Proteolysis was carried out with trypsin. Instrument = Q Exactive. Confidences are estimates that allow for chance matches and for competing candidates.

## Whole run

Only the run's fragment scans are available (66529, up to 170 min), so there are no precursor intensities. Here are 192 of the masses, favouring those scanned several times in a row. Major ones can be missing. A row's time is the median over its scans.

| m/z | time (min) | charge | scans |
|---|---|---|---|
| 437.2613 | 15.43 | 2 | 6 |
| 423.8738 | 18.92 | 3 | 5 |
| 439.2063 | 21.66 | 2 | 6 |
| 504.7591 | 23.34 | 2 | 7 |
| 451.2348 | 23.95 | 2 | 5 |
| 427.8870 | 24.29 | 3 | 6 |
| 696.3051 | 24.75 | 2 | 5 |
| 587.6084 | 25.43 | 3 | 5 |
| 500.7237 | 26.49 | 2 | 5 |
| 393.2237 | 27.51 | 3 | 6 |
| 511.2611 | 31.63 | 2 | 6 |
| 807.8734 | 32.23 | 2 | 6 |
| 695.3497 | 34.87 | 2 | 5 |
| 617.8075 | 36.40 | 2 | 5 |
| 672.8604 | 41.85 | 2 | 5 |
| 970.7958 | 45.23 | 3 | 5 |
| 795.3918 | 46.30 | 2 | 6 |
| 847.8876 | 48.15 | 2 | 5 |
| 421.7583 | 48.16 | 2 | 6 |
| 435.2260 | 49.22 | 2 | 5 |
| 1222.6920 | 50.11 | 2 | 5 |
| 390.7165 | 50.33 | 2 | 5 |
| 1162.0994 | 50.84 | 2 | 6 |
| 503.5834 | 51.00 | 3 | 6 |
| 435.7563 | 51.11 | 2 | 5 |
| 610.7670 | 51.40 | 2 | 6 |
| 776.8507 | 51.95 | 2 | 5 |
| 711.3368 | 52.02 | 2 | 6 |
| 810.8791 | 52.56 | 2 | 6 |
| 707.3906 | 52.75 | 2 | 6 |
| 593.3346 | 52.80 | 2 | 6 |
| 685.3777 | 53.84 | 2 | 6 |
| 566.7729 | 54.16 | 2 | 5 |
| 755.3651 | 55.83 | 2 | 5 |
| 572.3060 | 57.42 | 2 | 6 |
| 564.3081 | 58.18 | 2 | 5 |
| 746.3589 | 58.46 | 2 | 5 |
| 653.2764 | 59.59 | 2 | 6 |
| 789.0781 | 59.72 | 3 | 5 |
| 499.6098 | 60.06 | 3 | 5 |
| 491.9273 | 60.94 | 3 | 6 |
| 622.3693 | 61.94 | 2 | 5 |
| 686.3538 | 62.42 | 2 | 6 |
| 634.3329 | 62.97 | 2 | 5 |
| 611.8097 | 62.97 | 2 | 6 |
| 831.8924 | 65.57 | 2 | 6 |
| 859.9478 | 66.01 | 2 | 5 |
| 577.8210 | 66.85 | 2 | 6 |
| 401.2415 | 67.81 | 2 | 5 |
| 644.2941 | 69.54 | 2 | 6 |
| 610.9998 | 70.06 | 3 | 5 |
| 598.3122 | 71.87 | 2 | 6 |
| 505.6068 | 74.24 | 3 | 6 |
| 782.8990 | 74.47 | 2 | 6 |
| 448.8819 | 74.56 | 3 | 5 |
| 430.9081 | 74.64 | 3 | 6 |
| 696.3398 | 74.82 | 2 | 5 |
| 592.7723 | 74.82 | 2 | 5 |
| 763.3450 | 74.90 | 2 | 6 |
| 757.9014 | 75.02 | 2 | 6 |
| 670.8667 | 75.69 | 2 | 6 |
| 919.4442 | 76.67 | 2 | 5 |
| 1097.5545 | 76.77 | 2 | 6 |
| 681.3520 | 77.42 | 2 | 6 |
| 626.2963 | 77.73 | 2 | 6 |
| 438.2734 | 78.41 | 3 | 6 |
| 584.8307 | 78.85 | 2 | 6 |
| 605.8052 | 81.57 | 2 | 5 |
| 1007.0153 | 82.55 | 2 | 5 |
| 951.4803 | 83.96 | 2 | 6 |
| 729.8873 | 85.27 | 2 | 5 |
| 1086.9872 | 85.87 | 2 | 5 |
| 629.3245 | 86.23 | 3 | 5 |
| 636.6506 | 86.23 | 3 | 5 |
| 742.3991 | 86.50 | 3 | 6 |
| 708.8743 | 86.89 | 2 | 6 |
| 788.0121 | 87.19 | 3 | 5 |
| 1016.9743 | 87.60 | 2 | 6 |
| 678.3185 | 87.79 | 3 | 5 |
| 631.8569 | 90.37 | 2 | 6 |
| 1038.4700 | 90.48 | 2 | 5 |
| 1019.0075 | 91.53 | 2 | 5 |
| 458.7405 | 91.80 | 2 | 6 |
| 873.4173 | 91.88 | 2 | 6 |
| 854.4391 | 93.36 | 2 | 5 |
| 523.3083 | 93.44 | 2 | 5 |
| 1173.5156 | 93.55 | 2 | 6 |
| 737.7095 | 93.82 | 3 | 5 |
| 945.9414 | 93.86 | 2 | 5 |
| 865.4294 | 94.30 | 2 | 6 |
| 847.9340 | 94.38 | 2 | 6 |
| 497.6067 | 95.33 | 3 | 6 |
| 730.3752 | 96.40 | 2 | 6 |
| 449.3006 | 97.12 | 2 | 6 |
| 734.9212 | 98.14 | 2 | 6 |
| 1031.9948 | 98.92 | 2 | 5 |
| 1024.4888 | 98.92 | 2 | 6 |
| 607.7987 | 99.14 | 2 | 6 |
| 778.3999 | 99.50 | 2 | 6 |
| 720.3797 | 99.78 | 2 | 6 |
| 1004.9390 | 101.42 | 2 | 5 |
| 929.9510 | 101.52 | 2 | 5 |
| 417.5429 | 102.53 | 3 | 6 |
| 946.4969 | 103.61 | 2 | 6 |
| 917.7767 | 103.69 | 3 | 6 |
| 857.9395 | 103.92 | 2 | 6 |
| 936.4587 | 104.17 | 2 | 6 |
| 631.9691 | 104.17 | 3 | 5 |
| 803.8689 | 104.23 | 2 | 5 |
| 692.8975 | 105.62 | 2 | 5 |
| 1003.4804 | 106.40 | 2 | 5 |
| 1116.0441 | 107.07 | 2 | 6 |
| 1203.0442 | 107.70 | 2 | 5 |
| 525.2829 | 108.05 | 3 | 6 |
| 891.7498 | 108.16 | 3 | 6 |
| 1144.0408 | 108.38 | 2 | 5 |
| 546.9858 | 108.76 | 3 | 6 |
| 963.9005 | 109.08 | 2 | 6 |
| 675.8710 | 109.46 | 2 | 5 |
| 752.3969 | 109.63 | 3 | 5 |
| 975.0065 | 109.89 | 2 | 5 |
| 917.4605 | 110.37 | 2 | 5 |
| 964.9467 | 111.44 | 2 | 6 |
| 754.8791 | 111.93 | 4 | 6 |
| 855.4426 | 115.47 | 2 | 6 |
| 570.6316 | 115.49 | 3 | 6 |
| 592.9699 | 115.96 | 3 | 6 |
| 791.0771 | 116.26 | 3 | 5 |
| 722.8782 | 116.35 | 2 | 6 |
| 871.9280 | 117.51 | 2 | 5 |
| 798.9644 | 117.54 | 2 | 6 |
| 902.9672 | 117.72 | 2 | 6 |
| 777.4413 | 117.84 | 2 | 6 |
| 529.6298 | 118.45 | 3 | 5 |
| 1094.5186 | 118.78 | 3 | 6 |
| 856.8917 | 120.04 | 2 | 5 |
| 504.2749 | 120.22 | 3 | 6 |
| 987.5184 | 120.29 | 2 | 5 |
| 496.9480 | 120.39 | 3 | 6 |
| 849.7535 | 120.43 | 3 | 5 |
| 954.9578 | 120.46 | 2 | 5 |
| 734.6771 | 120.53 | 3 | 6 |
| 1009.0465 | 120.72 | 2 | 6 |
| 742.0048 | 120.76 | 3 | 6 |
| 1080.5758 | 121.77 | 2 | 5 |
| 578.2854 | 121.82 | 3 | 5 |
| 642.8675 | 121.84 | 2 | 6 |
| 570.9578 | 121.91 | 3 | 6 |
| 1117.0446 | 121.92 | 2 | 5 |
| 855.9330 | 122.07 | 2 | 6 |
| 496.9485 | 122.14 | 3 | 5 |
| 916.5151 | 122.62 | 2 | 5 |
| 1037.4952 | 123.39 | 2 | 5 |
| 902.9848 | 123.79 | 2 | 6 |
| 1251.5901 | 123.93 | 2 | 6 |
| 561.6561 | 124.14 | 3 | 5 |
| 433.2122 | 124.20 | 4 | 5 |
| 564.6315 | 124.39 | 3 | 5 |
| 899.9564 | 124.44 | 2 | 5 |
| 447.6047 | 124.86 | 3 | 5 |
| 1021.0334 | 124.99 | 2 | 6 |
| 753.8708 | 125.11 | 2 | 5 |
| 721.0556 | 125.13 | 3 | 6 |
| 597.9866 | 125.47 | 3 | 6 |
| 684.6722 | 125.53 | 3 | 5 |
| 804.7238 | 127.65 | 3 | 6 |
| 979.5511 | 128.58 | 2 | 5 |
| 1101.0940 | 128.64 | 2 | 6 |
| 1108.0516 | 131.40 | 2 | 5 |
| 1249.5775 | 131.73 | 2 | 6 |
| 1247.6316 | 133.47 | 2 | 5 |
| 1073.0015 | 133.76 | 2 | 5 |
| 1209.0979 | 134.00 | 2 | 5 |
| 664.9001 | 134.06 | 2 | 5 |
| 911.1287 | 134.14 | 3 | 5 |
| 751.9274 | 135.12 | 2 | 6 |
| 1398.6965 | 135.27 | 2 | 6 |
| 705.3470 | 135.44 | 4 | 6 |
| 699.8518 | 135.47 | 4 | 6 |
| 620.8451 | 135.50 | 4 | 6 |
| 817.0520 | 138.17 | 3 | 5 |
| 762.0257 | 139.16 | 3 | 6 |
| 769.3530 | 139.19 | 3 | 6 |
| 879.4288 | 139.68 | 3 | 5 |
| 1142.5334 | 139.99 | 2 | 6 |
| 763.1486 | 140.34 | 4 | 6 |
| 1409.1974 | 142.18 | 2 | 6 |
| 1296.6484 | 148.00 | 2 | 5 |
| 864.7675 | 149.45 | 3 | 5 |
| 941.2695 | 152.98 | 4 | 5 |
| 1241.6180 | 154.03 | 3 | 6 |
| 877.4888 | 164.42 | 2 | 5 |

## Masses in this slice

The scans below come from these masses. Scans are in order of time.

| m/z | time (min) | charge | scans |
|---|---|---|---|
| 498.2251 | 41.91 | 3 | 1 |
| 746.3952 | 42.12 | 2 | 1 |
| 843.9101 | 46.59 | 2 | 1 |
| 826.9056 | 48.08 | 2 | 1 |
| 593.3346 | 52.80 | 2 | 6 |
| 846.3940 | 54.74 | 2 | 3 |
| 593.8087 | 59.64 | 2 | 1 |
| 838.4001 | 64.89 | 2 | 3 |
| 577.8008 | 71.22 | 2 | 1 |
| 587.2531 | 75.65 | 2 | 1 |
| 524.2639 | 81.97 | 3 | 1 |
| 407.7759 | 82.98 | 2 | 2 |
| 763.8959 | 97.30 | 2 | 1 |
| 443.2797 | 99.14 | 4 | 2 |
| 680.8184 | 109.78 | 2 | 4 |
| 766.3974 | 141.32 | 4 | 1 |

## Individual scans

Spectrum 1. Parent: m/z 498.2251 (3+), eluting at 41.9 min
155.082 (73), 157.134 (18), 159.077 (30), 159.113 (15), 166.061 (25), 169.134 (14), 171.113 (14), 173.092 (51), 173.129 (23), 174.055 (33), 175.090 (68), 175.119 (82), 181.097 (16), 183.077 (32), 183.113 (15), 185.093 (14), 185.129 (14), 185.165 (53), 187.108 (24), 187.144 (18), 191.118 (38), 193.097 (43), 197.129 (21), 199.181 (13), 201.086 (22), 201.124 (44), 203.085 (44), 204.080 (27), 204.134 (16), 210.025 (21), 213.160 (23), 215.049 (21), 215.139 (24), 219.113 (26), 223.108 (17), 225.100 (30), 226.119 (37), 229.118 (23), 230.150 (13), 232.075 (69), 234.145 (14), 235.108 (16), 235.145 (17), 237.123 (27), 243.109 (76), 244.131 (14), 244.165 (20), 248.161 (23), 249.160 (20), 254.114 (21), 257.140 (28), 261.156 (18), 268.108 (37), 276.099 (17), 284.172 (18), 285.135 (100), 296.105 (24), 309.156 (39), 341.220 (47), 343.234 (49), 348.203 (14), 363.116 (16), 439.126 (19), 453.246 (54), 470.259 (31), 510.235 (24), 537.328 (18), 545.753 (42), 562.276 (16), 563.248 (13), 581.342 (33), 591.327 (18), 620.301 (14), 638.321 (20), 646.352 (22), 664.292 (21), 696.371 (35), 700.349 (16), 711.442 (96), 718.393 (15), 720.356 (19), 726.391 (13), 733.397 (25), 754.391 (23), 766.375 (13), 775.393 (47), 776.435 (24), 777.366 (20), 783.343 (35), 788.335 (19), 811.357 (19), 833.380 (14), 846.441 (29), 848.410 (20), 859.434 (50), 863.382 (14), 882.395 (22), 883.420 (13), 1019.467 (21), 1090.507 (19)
Top hit: EAAMAC(cam)YDKPIHS (confidence 99%)
Assigned peaks: 243.11 y2 | 453.25 y4 | 581.34 y5 | 696.37 y6 | 859.43 y7 | 1019.47 y8 | 510.24 y8++ | 1090.51 y9 | 545.75 y9++ | 201.09 b2 | 225.10 y2-H2O | 183.08 b2-H2O | 254.11 b3-H2O | 173.09 a2 | 244.13 a3

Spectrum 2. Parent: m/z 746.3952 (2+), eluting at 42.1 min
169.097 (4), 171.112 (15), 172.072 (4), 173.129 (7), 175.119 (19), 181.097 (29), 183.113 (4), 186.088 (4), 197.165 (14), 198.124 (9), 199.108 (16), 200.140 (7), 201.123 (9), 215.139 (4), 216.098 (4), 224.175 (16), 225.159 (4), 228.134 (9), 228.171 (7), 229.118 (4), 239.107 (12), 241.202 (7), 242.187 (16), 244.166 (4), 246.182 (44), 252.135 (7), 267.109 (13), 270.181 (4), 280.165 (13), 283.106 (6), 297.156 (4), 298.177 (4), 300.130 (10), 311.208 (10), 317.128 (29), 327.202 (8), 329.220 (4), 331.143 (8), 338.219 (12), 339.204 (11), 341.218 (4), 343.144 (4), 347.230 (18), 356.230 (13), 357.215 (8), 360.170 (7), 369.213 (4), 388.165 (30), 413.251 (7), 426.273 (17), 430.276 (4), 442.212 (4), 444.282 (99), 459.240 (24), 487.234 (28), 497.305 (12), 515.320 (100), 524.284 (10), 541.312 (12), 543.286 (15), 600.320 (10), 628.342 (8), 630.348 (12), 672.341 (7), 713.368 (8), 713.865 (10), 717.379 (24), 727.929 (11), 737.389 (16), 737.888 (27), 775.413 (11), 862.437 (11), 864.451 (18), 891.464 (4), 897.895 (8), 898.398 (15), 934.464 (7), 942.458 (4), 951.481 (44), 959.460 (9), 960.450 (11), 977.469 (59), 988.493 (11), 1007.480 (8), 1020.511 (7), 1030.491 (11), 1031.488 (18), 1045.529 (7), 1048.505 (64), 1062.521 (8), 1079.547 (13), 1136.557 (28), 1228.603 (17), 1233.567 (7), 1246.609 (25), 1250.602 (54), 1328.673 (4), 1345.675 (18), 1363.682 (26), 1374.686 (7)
Top hit: KLNGQSFSDAPTVK (confidence 99%)
Assigned peaks: 246.18 y2 | 347.23 y3 | 444.28 y4 | 515.32 y5 | 630.35 y6 | 717.38 y7 | 864.45 y8 | 951.48 y9 | 1079.55 y10 | 1136.56 y11 | 1250.60 y12 | 1363.68 y13 | 242.19 b2 | 356.23 b3 | 413.25 b4 | 541.31 b5 | 628.34 b6 | 775.41 b7 | 862.44 b8 | 977.47 b9 | 1048.51 b10 | 1246.61 b12 | 1345.68 b13 | 228.17 y2-H2O | 329.22 y3-H2O | 426.27 y4-H2O | 497.31 y5-H2O | 1062.52 y10-NH3 | 1233.57 y12-NH3 | 224.18 b2-H2O | 225.16 b2-NH3 | 338.22 b3-H2O | 339.20 b3-NH3 | 524.28 b5-NH3 | 959.46 b9-H2O | 960.45 b9-NH3 | 1030.49 b10-H2O | 1031.49 b10-NH3 | 1228.60 b12-H2O | 1020.51 a10 | 737.39 precursor-H2O++ | 737.89 precursor-NH3++ | 169.10 int AP | 171.11 int PT-CO | 172.07 int NG | 173.13 int TV-CO | 181.10 int PT-H2O | 183.11 int TV-H2O | 186.09 int GQ | 199.11 int PT | 200.14 int LN-CO | 201.12 int TV | 216.10 int QS | 228.13 int LN | 280.17 int PTV-H2O | 298.18 int PTV | 300.13 int NGQ | 369.21 int APTV

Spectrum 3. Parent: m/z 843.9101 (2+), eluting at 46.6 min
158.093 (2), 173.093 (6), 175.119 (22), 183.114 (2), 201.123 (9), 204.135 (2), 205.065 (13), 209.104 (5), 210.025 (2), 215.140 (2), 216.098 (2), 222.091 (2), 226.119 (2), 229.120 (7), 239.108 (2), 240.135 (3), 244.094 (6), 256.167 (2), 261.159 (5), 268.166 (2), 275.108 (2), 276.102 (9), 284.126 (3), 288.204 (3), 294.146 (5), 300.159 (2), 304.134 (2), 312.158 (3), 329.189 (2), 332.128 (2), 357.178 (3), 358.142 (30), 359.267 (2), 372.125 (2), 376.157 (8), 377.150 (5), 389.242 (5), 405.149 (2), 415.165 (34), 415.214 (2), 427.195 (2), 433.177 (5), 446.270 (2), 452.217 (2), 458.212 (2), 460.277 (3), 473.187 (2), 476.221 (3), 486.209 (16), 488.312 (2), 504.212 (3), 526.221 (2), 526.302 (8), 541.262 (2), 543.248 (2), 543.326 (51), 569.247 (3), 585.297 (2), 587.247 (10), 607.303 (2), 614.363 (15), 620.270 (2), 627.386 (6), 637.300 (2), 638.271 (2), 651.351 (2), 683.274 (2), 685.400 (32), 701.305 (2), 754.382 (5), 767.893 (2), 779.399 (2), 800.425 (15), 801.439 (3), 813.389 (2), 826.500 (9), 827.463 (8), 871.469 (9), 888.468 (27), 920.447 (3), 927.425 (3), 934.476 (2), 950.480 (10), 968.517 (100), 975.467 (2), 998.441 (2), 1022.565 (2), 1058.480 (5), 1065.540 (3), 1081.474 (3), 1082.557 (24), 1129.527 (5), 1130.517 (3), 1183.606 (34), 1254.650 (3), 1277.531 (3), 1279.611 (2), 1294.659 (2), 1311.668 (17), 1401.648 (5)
Top hit: EVM(ox)GATNPADAAPGTIR (confidence 99%)
Assigned peaks: 175.12 y1 | 288.20 y2 | 446.27 y4 | 543.33 y5 | 614.36 y6 | 685.40 y7 | 800.43 y8 | 871.47 y9 | 968.52 y10 | 1082.56 y11 | 1183.61 y12 | 1254.65 y13 | 1311.67 y14 | 779.40 y16++ | 229.12 b2 | 376.16 b3 | 433.18 b4 | 504.21 b5 | 158.09 y1-NH3 | 526.30 y5-NH3 | 1065.54 y11-NH3 | 312.16 b3-CH4SO | 358.14 b3-H2O | 415.17 b4-H2O | 486.21 b5-H2O | 541.26 b6-CH4SO | 587.25 b6-H2O | 201.12 a2 | 476.22 a5 | 173.09 int AT | 205.07 int M(ox)G | 215.14 int TI | 216.10 int TN | 226.12 int APG | 240.14 int AAP | 276.10 int M(ox)GA | 284.13 int PAD | 304.13 int VM(ox)G | 377.15 int M(ox)GAT

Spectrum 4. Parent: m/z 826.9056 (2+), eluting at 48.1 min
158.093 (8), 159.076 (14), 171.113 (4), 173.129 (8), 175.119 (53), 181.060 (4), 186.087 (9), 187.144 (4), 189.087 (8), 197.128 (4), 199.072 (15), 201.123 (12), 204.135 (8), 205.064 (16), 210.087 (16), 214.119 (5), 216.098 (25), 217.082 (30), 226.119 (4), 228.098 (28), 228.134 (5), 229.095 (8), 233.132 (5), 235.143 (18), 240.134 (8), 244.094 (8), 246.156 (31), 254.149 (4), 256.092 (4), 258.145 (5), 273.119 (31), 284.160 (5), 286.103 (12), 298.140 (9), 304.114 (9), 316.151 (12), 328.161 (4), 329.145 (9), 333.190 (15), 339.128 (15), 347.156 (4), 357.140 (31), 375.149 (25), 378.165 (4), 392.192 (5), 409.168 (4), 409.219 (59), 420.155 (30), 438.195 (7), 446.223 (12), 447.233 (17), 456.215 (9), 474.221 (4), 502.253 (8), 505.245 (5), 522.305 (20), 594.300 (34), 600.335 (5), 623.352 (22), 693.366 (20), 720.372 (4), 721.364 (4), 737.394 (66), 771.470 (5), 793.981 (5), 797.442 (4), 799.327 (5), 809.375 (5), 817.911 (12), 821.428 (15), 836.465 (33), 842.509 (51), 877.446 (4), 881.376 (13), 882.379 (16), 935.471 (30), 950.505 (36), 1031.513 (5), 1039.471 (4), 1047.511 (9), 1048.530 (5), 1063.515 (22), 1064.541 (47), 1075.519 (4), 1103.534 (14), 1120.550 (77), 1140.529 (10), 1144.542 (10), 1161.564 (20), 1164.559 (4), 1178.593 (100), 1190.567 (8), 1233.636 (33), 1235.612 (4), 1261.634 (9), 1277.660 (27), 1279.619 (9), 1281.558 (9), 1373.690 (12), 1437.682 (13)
Top hit: SQGM(ox)IGQNQVFNGTR (confidence 90%)
Assigned peaks: 175.12 y1 | 333.19 y3 | 447.23 y4 | 594.30 y5 | 693.37 y6 | 821.43 y7 | 935.47 y8 | 1120.55 y10 | 1233.64 y11 | 1437.68 y13 | 216.10 b2 | 273.12 b3 | 420.16 b4 | 158.09 y1-NH3 | 1103.53 y10-NH3 | 1373.69 y13-CH4SO | 199.07 b2-NH3 | 256.09 b3-NH3

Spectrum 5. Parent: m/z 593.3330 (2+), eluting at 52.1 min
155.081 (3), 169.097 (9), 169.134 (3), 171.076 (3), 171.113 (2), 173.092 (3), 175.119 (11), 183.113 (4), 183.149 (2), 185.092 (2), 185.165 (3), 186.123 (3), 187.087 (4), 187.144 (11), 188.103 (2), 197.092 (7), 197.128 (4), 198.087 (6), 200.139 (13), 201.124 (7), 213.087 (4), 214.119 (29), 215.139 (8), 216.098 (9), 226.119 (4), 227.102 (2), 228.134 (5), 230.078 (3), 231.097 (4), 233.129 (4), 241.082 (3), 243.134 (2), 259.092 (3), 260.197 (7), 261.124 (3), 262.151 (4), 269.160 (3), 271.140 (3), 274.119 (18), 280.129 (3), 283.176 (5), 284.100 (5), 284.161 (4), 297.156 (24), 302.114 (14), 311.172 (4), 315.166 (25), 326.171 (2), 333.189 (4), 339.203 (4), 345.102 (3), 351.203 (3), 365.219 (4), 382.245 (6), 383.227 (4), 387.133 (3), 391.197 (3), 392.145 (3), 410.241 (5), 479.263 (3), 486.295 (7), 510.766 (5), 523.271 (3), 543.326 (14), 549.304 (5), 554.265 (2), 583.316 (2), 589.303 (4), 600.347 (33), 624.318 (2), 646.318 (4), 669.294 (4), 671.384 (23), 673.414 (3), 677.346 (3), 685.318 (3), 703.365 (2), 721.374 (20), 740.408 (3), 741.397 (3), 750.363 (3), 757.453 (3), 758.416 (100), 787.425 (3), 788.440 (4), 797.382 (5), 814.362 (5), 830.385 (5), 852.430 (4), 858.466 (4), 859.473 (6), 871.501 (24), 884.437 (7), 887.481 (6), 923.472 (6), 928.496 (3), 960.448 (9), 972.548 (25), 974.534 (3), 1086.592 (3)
Top hit: VNTISAGPLASR (confidence 99%)
Assigned peaks: 175.12 y1 | 262.15 y2 | 333.19 y3 | 543.33 y5 | 600.35 y6 | 671.38 y7 | 758.42 y8 | 871.50 y9 | 972.55 y10 | 1086.59 y11 | 214.12 b2 | 315.17 b3 | 583.32 y6-NH3 | 197.09 b2-NH3 | 297.16 b3-H2O | 410.24 b4-H2O | 186.12 a2 | 155.08 int GP | 183.11 int IS-H2O | 187.14 int TI-CO | 188.10 int NT-CO | 197.13 int TI-H2O | 198.09 int NT-H2O | 201.12 int IS | 215.14 int TI | 216.10 int NT | 226.12 int AGP | 339.20 int AGPL

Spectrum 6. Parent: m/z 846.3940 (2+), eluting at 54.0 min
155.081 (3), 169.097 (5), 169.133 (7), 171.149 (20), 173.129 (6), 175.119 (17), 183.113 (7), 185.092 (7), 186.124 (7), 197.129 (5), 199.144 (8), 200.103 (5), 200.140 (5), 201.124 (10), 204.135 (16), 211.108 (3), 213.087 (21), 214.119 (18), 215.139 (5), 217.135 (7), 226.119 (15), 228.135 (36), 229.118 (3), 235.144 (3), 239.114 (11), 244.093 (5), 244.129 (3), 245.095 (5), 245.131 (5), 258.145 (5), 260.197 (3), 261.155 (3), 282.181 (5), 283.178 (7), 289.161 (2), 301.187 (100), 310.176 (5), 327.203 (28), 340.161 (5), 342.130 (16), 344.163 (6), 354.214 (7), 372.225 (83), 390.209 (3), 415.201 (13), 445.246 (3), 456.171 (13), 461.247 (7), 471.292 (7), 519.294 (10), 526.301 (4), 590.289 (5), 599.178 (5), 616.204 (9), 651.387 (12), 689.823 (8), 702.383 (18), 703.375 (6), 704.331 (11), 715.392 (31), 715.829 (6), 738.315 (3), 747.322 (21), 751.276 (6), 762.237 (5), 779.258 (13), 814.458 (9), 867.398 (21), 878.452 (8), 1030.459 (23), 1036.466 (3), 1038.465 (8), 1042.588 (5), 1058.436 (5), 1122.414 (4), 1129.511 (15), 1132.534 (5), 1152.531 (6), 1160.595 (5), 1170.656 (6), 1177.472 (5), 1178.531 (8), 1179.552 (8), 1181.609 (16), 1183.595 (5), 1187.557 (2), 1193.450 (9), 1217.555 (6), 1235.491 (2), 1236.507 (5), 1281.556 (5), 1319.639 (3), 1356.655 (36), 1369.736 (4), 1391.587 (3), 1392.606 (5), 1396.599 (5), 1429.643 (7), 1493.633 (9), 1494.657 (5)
Top hit: VVPDENC(cam)YPM(ox)VAPGK (confidence 99%)
Assigned peaks: 204.14 y2 | 301.19 y3 | 372.23 y4 | 471.29 y5 | 715.39 y7 | 878.45 y8 | 1038.47 y9 | 1152.53 y10 | 1281.56 y11 | 1396.60 y12 | 1493.63 y13 | 747.32 y13++ | 199.14 b2 | 1391.59 b12 | 186.12 y2-H2O | 283.18 y3-H2O | 354.21 y4-H2O | 651.39 y7-CH4SO | 1217.56 y11-CH4SO | 1429.64 y13-CH4SO | 738.32 y13-H2O++ | 171.15 a2 | 226.12 int APG | 342.13 int PDE | 344.16 int PM(ox)V | 415.20 int PM(ox)VA | 456.17 int PDEN | 616.20 int PDENC(cam)

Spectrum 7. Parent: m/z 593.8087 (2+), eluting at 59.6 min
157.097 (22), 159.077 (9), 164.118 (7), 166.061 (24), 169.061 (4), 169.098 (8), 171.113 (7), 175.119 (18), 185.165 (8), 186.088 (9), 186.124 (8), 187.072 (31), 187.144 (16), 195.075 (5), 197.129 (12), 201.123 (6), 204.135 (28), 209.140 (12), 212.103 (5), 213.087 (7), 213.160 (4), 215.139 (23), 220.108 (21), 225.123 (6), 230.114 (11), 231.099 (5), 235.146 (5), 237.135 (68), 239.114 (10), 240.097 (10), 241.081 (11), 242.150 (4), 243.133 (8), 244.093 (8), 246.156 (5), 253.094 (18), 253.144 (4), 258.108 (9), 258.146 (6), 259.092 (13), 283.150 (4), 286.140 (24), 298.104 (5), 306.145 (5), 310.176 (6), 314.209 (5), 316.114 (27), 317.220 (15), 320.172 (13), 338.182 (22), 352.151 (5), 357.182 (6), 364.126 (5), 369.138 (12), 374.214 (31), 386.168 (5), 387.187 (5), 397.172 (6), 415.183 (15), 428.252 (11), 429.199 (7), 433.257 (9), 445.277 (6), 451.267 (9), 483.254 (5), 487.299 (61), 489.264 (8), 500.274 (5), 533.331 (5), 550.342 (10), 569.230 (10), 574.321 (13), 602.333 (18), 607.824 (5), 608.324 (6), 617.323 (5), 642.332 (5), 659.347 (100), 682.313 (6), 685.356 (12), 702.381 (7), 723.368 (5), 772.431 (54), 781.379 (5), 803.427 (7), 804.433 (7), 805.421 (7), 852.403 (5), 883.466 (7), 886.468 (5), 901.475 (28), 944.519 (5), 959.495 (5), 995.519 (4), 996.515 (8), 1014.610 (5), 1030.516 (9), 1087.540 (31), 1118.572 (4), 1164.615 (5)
Top hit: VGEELGDIGAAR (confidence 99%)
Assigned peaks: 175.12 y1 | 246.16 y2 | 374.21 y4 | 487.30 y5 | 659.35 y7 | 772.43 y8 | 901.48 y9 | 1030.52 y10 | 1087.54 y11 | 157.10 b2 | 286.14 b3 | 415.18 b4 | 883.47 y9-H2O | 397.17 b4-H2O | 852.40 b9-H2O | 258.15 a3 | 387.19 a4 | 242.15 int IGA | 298.10 int GEE-H2O | 316.11 int GEE | 429.20 int GEEL

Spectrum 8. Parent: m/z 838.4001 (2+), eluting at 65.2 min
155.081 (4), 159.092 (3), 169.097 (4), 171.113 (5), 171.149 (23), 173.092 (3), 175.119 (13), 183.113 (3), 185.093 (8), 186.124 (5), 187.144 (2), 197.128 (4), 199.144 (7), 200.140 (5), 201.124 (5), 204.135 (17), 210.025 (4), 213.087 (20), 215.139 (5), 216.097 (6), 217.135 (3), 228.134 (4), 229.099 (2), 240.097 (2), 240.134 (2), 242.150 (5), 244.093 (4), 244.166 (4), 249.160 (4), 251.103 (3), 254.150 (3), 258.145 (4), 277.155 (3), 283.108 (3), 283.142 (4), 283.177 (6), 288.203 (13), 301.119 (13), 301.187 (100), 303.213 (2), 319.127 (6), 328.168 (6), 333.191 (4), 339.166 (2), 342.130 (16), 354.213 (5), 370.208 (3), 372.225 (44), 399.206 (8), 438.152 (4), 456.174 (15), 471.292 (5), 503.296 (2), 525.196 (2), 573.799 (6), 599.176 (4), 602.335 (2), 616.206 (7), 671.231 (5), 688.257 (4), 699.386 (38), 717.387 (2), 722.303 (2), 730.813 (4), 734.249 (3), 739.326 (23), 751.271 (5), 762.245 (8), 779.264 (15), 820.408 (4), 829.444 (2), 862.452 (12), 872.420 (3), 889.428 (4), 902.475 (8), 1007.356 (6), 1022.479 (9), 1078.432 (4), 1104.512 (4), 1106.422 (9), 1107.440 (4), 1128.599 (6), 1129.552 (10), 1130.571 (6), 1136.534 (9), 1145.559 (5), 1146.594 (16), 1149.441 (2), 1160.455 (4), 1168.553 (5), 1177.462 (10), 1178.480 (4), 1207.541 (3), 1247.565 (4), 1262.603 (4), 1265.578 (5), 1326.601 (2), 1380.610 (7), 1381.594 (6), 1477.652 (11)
Relative to scan 6, this peptide measures about 15.99 Da lighter. The peaks in common include scan 6's b2, y2, y3, y4 and y5. Shifted by that mass: that scan's y8 to 862.45, y9 to 1022.48, y10 to 1136.53, y11 to 1265.58, y12 to 1380.61.
Top hit: VVPDENC(cam)YPMVAPGK (confidence 99%)
Assigned peaks: 204.14 y2 | 301.19 y3 | 372.23 y4 | 471.29 y5 | 602.34 y6 | 699.39 y7 | 862.45 y8 | 1022.48 y9 | 1136.53 y10 | 1265.58 y11 | 1380.61 y12 | 1477.65 y13 | 739.33 y13++ | 199.14 b2 | 186.12 y2-H2O | 283.18 y3-H2O | 354.21 y4-H2O | 1247.57 y11-H2O | 730.81 y13-NH3++ | 171.15 a2 | 155.08 int PG | 169.10 int AP | 171.11 int VA | 185.09 int PD-CO | 197.13 int VP | 213.09 int PD | 216.10 int EN-CO | 229.10 int PM | 244.09 int EN | 328.17 int PMV | 342.13 int PDE | 399.21 int PMVA | 456.17 int PDEN | 616.21 int PDENC(cam) | 779.26 int PDENC(cam)Y

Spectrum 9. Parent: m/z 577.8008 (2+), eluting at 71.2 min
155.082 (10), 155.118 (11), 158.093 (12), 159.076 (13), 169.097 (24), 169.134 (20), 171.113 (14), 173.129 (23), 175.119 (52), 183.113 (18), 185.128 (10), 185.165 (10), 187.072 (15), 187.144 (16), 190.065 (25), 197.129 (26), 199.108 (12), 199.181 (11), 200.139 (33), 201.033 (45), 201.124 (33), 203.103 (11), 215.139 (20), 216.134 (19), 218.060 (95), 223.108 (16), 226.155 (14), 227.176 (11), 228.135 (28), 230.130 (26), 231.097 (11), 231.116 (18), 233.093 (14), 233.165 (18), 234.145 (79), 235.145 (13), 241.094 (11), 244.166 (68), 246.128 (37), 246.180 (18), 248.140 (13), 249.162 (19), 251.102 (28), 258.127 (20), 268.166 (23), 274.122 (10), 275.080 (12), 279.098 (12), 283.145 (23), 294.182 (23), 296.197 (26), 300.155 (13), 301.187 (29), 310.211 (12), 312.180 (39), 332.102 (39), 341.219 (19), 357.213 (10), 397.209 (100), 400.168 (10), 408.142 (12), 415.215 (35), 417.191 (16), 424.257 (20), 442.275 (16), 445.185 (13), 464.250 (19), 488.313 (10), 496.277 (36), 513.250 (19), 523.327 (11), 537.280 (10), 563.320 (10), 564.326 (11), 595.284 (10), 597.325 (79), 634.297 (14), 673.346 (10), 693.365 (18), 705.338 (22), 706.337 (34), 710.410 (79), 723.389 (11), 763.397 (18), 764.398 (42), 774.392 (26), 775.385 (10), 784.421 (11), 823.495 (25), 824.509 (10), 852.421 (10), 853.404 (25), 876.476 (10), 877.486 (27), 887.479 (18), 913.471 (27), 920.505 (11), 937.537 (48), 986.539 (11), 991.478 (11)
Top hit: GC(cam)NLLTVYSK (confidence 99%)
Assigned peaks: 234.15 y2 | 397.21 y3 | 496.28 y4 | 597.33 y5 | 710.41 y6 | 823.50 y7 | 937.54 y8 | 218.06 b2 | 332.10 b3 | 445.19 b4 | 216.13 y2-H2O | 920.51 y8-NH3 | 190.07 a2 | 417.19 a4 | 341.22 int NLL

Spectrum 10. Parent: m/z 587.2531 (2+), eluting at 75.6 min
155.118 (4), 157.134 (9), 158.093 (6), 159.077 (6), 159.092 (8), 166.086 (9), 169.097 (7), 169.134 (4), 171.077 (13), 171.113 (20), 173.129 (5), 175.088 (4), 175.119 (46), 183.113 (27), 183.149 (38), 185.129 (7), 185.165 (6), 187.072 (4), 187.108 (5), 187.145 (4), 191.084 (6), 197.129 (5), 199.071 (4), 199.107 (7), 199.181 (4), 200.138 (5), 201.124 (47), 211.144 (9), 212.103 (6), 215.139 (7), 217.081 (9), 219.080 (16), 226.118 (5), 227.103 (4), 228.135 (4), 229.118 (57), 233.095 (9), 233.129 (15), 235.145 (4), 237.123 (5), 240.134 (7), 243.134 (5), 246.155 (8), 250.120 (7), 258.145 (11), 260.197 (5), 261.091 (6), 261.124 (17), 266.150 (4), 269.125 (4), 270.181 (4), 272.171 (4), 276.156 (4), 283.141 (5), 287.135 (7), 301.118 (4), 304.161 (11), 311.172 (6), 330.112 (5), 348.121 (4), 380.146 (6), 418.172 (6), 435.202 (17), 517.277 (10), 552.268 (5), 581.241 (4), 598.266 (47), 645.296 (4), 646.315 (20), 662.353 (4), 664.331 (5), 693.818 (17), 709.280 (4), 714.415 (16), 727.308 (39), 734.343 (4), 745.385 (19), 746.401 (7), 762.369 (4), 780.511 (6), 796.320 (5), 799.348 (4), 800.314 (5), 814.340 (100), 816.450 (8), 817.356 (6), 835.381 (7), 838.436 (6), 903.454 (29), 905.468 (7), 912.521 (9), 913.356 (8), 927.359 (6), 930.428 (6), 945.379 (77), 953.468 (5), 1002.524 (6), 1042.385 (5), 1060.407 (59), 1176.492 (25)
Top hit: LDMSEYMER (confidence 99%)
Assigned peaks: 175.12 y1 | 304.16 y2 | 435.20 y3 | 598.27 y4 | 727.31 y5 | 814.34 y6 | 945.38 y7 | 1060.41 y8 | 229.12 b2 | 158.09 y1-NH3 | 287.14 y2-NH3 | 418.17 y3-NH3 | 581.24 y4-NH3 | 201.12 a2 | 191.08 int MS-CO | 199.07 int SE-H2O | 217.08 int SE | 219.08 int MS | 233.10 int ME-CO | 261.09 int ME | 330.11 int MSE-H2O | 348.12 int MSE | 380.15 int SEY

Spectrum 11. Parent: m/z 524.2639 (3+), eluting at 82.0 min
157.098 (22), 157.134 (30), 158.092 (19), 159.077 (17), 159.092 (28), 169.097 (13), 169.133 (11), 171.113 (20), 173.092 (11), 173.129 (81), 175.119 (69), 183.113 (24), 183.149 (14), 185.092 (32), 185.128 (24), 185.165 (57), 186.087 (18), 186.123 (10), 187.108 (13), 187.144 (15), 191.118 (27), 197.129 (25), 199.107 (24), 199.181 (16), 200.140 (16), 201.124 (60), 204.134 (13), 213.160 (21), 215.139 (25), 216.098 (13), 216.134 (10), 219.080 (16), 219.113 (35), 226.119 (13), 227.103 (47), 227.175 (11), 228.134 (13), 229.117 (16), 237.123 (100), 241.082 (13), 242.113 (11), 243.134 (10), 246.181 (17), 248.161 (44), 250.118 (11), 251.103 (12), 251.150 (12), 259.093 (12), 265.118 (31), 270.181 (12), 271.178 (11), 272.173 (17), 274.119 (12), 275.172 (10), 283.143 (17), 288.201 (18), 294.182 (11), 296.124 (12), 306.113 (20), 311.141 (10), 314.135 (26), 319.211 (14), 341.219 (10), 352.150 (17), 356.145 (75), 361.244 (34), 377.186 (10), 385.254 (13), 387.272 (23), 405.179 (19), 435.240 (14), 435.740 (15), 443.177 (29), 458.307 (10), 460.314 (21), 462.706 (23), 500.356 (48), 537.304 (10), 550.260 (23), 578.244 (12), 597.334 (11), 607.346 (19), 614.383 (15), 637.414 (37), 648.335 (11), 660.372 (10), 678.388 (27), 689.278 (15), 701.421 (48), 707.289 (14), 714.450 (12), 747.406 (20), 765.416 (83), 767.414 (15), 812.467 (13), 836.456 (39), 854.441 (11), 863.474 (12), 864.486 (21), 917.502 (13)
Top hit: TYSPEEVSAM(ox)VLTK (confidence 99%)
Assigned peaks: 248.16 y2 | 361.24 y3 | 460.31 y4 | 607.35 y5 | 678.39 y6 | 765.42 y7 | 864.49 y8 | 265.12 b2 | 352.15 b3 | 578.24 b5 | 707.29 b6 | 614.38 y6-CH4SO | 660.37 y6-H2O | 701.42 y7-CH4SO | 747.41 y7-H2O | 689.28 b6-H2O | 237.12 a2 | 296.12 int SPE-H2O | 306.11 int SAM(ox) | 314.14 int SPE | 356.15 int PEE | 405.18 int VSAM(ox) | 443.18 int SPEE

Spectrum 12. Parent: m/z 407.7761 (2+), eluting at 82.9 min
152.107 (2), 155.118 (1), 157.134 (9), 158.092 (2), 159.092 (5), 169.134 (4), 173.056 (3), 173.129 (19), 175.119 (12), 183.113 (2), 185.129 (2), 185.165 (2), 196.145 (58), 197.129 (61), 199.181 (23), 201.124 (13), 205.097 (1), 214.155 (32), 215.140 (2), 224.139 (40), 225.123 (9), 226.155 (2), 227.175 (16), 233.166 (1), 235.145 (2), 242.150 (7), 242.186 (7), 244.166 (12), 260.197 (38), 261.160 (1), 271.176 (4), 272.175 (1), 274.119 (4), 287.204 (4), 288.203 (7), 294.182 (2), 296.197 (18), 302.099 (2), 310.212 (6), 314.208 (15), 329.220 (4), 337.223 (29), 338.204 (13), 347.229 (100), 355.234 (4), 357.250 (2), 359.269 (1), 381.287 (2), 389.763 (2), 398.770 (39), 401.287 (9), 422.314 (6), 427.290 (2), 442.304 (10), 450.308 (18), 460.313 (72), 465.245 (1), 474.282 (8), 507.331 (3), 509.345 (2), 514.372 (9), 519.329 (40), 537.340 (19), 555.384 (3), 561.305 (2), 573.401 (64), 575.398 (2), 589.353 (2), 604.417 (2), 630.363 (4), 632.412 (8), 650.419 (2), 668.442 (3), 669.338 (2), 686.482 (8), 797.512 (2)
Top hit: QLLLSLK (confidence 50%); or QILLSLK (confidence 50%)
These differ only by I and L, which have the same mass.
Assigned peaks under the best match: 260.20 y2 | 347.23 y3 | 460.31 y4 | 573.40 y5 | 287.20 y5++ | 686.48 y6 | 242.15 b2 | 355.23 b3 | 242.19 y2-H2O | 329.22 y3-H2O | 442.30 y4-H2O | 555.38 y5-H2O | 224.14 b2-H2O | 225.12 b2-NH3 | 337.22 b3-H2O | 338.20 b3-NH3 | 450.31 b4-H2O | 537.34 b5-H2O | 650.42 b6-H2O | 214.16 a2 | 398.77 precursor-H2O++ | 173.13 int LS-CO | 183.11 int LS-H2O | 199.18 int LL-CO | 201.12 int LS | 227.18 int LL | 296.20 int LLS-H2O | 314.21 int LLS | 427.29 int LLLS

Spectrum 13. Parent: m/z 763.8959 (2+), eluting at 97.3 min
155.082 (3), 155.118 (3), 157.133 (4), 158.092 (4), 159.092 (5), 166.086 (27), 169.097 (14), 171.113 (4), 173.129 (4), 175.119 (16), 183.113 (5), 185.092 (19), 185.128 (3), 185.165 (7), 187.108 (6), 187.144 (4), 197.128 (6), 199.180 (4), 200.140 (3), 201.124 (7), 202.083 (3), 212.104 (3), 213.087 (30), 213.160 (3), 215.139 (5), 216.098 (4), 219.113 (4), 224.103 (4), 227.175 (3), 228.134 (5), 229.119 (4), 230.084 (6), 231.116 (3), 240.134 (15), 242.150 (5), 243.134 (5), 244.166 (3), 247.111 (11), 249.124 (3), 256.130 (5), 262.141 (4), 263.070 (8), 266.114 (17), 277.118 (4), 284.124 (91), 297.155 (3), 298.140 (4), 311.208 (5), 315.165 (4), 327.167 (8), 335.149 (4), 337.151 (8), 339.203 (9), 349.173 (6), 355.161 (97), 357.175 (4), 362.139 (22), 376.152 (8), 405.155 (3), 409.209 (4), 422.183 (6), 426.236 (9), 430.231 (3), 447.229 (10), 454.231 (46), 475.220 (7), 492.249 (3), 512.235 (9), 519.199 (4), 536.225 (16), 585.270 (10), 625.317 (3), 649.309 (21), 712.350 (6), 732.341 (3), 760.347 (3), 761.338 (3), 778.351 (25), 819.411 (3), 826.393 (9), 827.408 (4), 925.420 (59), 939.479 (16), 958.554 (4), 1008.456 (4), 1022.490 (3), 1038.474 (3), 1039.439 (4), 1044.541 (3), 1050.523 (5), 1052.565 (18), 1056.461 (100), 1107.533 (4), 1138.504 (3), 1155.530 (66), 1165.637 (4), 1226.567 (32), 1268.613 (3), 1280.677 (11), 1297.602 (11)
Top hit: VM(ox)DIIINSLYSDK (confidence 90%)
Assigned peaks: 262.14 y2 | 349.17 y3 | 512.24 y4 | 625.32 y5 | 712.35 y6 | 826.39 y7 | 939.48 y8 | 1052.57 y9 | 1165.64 y10 | 1280.68 y11 | 247.11 b2 | 362.14 b3 | 475.22 b4 | 183.11 b2-CH4SO | 298.14 b3-CH4SO | 219.11 a2 | 447.23 a4

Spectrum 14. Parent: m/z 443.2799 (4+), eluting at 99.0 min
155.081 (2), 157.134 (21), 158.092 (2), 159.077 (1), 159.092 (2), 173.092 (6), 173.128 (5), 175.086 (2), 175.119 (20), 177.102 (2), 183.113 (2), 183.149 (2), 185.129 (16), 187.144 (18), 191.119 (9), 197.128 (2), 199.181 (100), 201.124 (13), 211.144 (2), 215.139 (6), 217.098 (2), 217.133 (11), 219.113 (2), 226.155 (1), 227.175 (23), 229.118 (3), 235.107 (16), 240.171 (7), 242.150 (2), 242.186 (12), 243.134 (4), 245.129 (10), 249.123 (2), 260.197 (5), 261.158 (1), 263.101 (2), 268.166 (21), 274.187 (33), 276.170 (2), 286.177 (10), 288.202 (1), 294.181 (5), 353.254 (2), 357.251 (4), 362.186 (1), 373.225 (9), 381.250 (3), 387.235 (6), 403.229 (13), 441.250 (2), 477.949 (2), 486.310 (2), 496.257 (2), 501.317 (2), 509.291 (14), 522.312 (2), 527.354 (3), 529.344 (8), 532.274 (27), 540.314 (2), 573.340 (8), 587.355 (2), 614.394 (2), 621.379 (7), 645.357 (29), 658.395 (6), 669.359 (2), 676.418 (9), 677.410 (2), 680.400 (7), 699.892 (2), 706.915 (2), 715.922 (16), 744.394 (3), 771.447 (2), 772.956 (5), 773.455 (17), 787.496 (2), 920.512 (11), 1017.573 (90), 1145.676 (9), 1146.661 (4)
Top hit: LIIATIKPFKLEEVR (confidence 99%)
Assigned peaks: 175.12 y1 | 274.19 y2 | 403.23 y3 | 532.27 y4 | 645.36 y5 | 773.46 y6 | 387.24 y6++ | 920.51 y7 | 1017.57 y8 | 509.29 y8++ | 1145.68 y9 | 573.34 y9++ | 680.40 y11++ | 715.92 y12++ | 227.18 b2 | 158.09 y1-NH3 | 706.92 y12-H2O++ | 199.18 a2 | 155.08 int AT-H2O | 157.13 int IA-CO | 173.09 int AT | 185.13 int IA | 187.14 int TI-CO | 197.13 int TI-H2O | 201.12 int EV-CO | 215.14 int TI | 217.13 int PF-CO | 226.16 int KP | 229.12 int EV | 242.19 int IK | 243.13 int LE | 245.13 int PF | 268.17 int IAT-H2O | 276.17 int FK | 286.18 int IAT | 373.23 int KPF | 486.31 int IKPF | 501.32 int KPFK | 744.39 int PFKLEE

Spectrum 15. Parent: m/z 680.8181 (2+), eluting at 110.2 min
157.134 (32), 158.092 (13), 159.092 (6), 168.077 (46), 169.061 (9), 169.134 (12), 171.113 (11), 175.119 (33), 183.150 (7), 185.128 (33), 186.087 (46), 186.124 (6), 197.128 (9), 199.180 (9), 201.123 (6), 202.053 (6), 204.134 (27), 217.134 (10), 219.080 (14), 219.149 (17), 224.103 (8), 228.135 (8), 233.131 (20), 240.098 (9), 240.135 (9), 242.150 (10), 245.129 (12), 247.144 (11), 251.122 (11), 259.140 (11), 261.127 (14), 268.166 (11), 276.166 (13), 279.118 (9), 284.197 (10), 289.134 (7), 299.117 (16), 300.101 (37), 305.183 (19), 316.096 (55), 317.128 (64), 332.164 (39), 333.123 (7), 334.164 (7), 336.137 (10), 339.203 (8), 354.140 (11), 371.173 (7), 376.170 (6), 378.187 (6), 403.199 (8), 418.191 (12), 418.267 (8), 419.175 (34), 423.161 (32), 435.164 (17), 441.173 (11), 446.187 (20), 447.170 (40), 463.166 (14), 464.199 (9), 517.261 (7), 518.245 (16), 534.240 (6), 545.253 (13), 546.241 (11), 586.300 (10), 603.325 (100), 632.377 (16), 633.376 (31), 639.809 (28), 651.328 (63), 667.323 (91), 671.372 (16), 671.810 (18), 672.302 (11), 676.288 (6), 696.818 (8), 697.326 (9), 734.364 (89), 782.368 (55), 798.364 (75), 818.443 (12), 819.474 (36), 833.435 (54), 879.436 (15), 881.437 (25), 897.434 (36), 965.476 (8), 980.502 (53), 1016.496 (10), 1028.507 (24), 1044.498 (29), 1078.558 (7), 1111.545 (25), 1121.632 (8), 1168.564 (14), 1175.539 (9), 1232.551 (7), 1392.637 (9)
Top hit: QGMFVMPFM(ox)TR (confidence 95%)
Assigned peaks: 175.12 y1 | 276.17 y2 | 667.32 y5 | 334.16 y5++ | 798.36 y6 | 897.43 y7 | 1044.50 y8 | 1175.54 y9 | 1232.55 y10 | 186.09 b2 | 317.13 b3 | 464.20 b4 | 259.14 y2-NH3 | 603.33 y5-CH4SO | 734.36 y6-CH4SO | 833.44 y7-CH4SO | 980.50 y8-CH4SO | 1111.55 y9-CH4SO | 1168.56 y10-CH4SO | 168.08 b2-H2O | 169.06 b2-NH3 | 299.12 b3-H2O | 300.10 b3-NH3 | 446.19 b4-H2O | 447.17 b4-NH3 | 545.25 b5-H2O | 546.24 b5-NH3 | 676.29 b6-H2O | 158.09 a2 | 289.13 a3 | 671.81 precursor-H2O++ | 672.30 precursor-NH3++ | 336.14 int GMF | 376.17 int MPF | 378.19 int MFV

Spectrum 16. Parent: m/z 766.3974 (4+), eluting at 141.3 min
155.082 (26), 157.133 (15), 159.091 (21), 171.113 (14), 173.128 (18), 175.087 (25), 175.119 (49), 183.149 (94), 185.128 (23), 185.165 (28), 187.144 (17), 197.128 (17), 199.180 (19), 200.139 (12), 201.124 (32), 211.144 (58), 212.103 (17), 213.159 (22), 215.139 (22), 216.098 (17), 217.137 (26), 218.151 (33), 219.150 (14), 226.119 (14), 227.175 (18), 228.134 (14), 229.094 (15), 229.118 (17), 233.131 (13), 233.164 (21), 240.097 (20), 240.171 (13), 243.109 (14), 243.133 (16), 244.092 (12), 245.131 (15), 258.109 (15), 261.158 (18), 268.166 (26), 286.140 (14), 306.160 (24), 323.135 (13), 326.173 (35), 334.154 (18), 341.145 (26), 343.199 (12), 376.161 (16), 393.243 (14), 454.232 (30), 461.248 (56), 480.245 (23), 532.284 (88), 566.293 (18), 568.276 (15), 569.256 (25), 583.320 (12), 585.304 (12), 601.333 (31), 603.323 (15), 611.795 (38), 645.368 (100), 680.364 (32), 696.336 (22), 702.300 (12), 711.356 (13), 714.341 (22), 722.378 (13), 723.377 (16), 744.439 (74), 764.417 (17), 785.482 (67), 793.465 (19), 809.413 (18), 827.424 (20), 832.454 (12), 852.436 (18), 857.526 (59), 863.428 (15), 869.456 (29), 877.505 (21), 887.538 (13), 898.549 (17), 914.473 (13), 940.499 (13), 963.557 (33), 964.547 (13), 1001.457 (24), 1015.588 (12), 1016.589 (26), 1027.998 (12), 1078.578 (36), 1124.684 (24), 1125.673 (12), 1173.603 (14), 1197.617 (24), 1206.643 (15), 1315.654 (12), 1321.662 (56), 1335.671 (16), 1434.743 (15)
Top hit: EQTLNQILTEM(ox)DGFEGNPGIIVIAATNR isolated at M+2 (confidence 65%); or EQTLNQILTEMDGFEGNP(ox)GIIVIAATNR isolated at M+2 (confidence 20%)
These differ only in where the modification sits.
Assigned peaks under the best match: 175.12 y1 | 461.25 y4 | 532.28 y5 | 645.37 y6 | 744.44 y7 | 857.53 y8 | 1124.68 y11 | 258.11 b2 | 714.34 b6 | 827.42 b7 | 240.10 b2-H2O | 341.15 b3-H2O | 454.23 b4-H2O | 568.28 b5-H2O | 569.26 b5-NH3 | 696.34 b6-H2O | 809.41 b7-H2O | 268.17 int PGI | 343.20 int QTL

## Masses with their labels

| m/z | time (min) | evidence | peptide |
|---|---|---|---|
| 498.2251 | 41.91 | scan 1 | EAAMAC(cam)YDKPIHS |
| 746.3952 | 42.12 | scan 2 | KLNGQSFSDAPTVK |
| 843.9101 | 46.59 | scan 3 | EVM(ox)GATNPADAAPGTIR |
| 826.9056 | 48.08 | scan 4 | SQGM(ox)IGQNQVFNGTR |
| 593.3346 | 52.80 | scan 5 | VNTISAGPLASR |
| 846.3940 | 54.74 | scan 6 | VVPDENC(cam)YPM(ox)VAPGK |
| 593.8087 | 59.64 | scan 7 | VGEELGDIGAAR |
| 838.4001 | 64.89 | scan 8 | VVPDENC(cam)YPMVAPGK |
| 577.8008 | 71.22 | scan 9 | GC(cam)NLLTVYSK |
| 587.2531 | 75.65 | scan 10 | LDMSEYMER |
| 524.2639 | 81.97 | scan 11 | TYSPEEVSAM(ox)VLTK |
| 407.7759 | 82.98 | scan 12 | QLLLSLK (I or L uncertain) |
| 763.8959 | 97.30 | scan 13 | VM(ox)DIIINSLYSDK |
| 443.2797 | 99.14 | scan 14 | LIIATIKPFKLEEVR |
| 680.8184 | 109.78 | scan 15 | QGMFVMPFM(ox)TR |
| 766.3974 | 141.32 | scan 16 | EQTLNQILTEM(ox)DGFEGNPGIIVIAATNR isolated at M+2 (site uncertain) |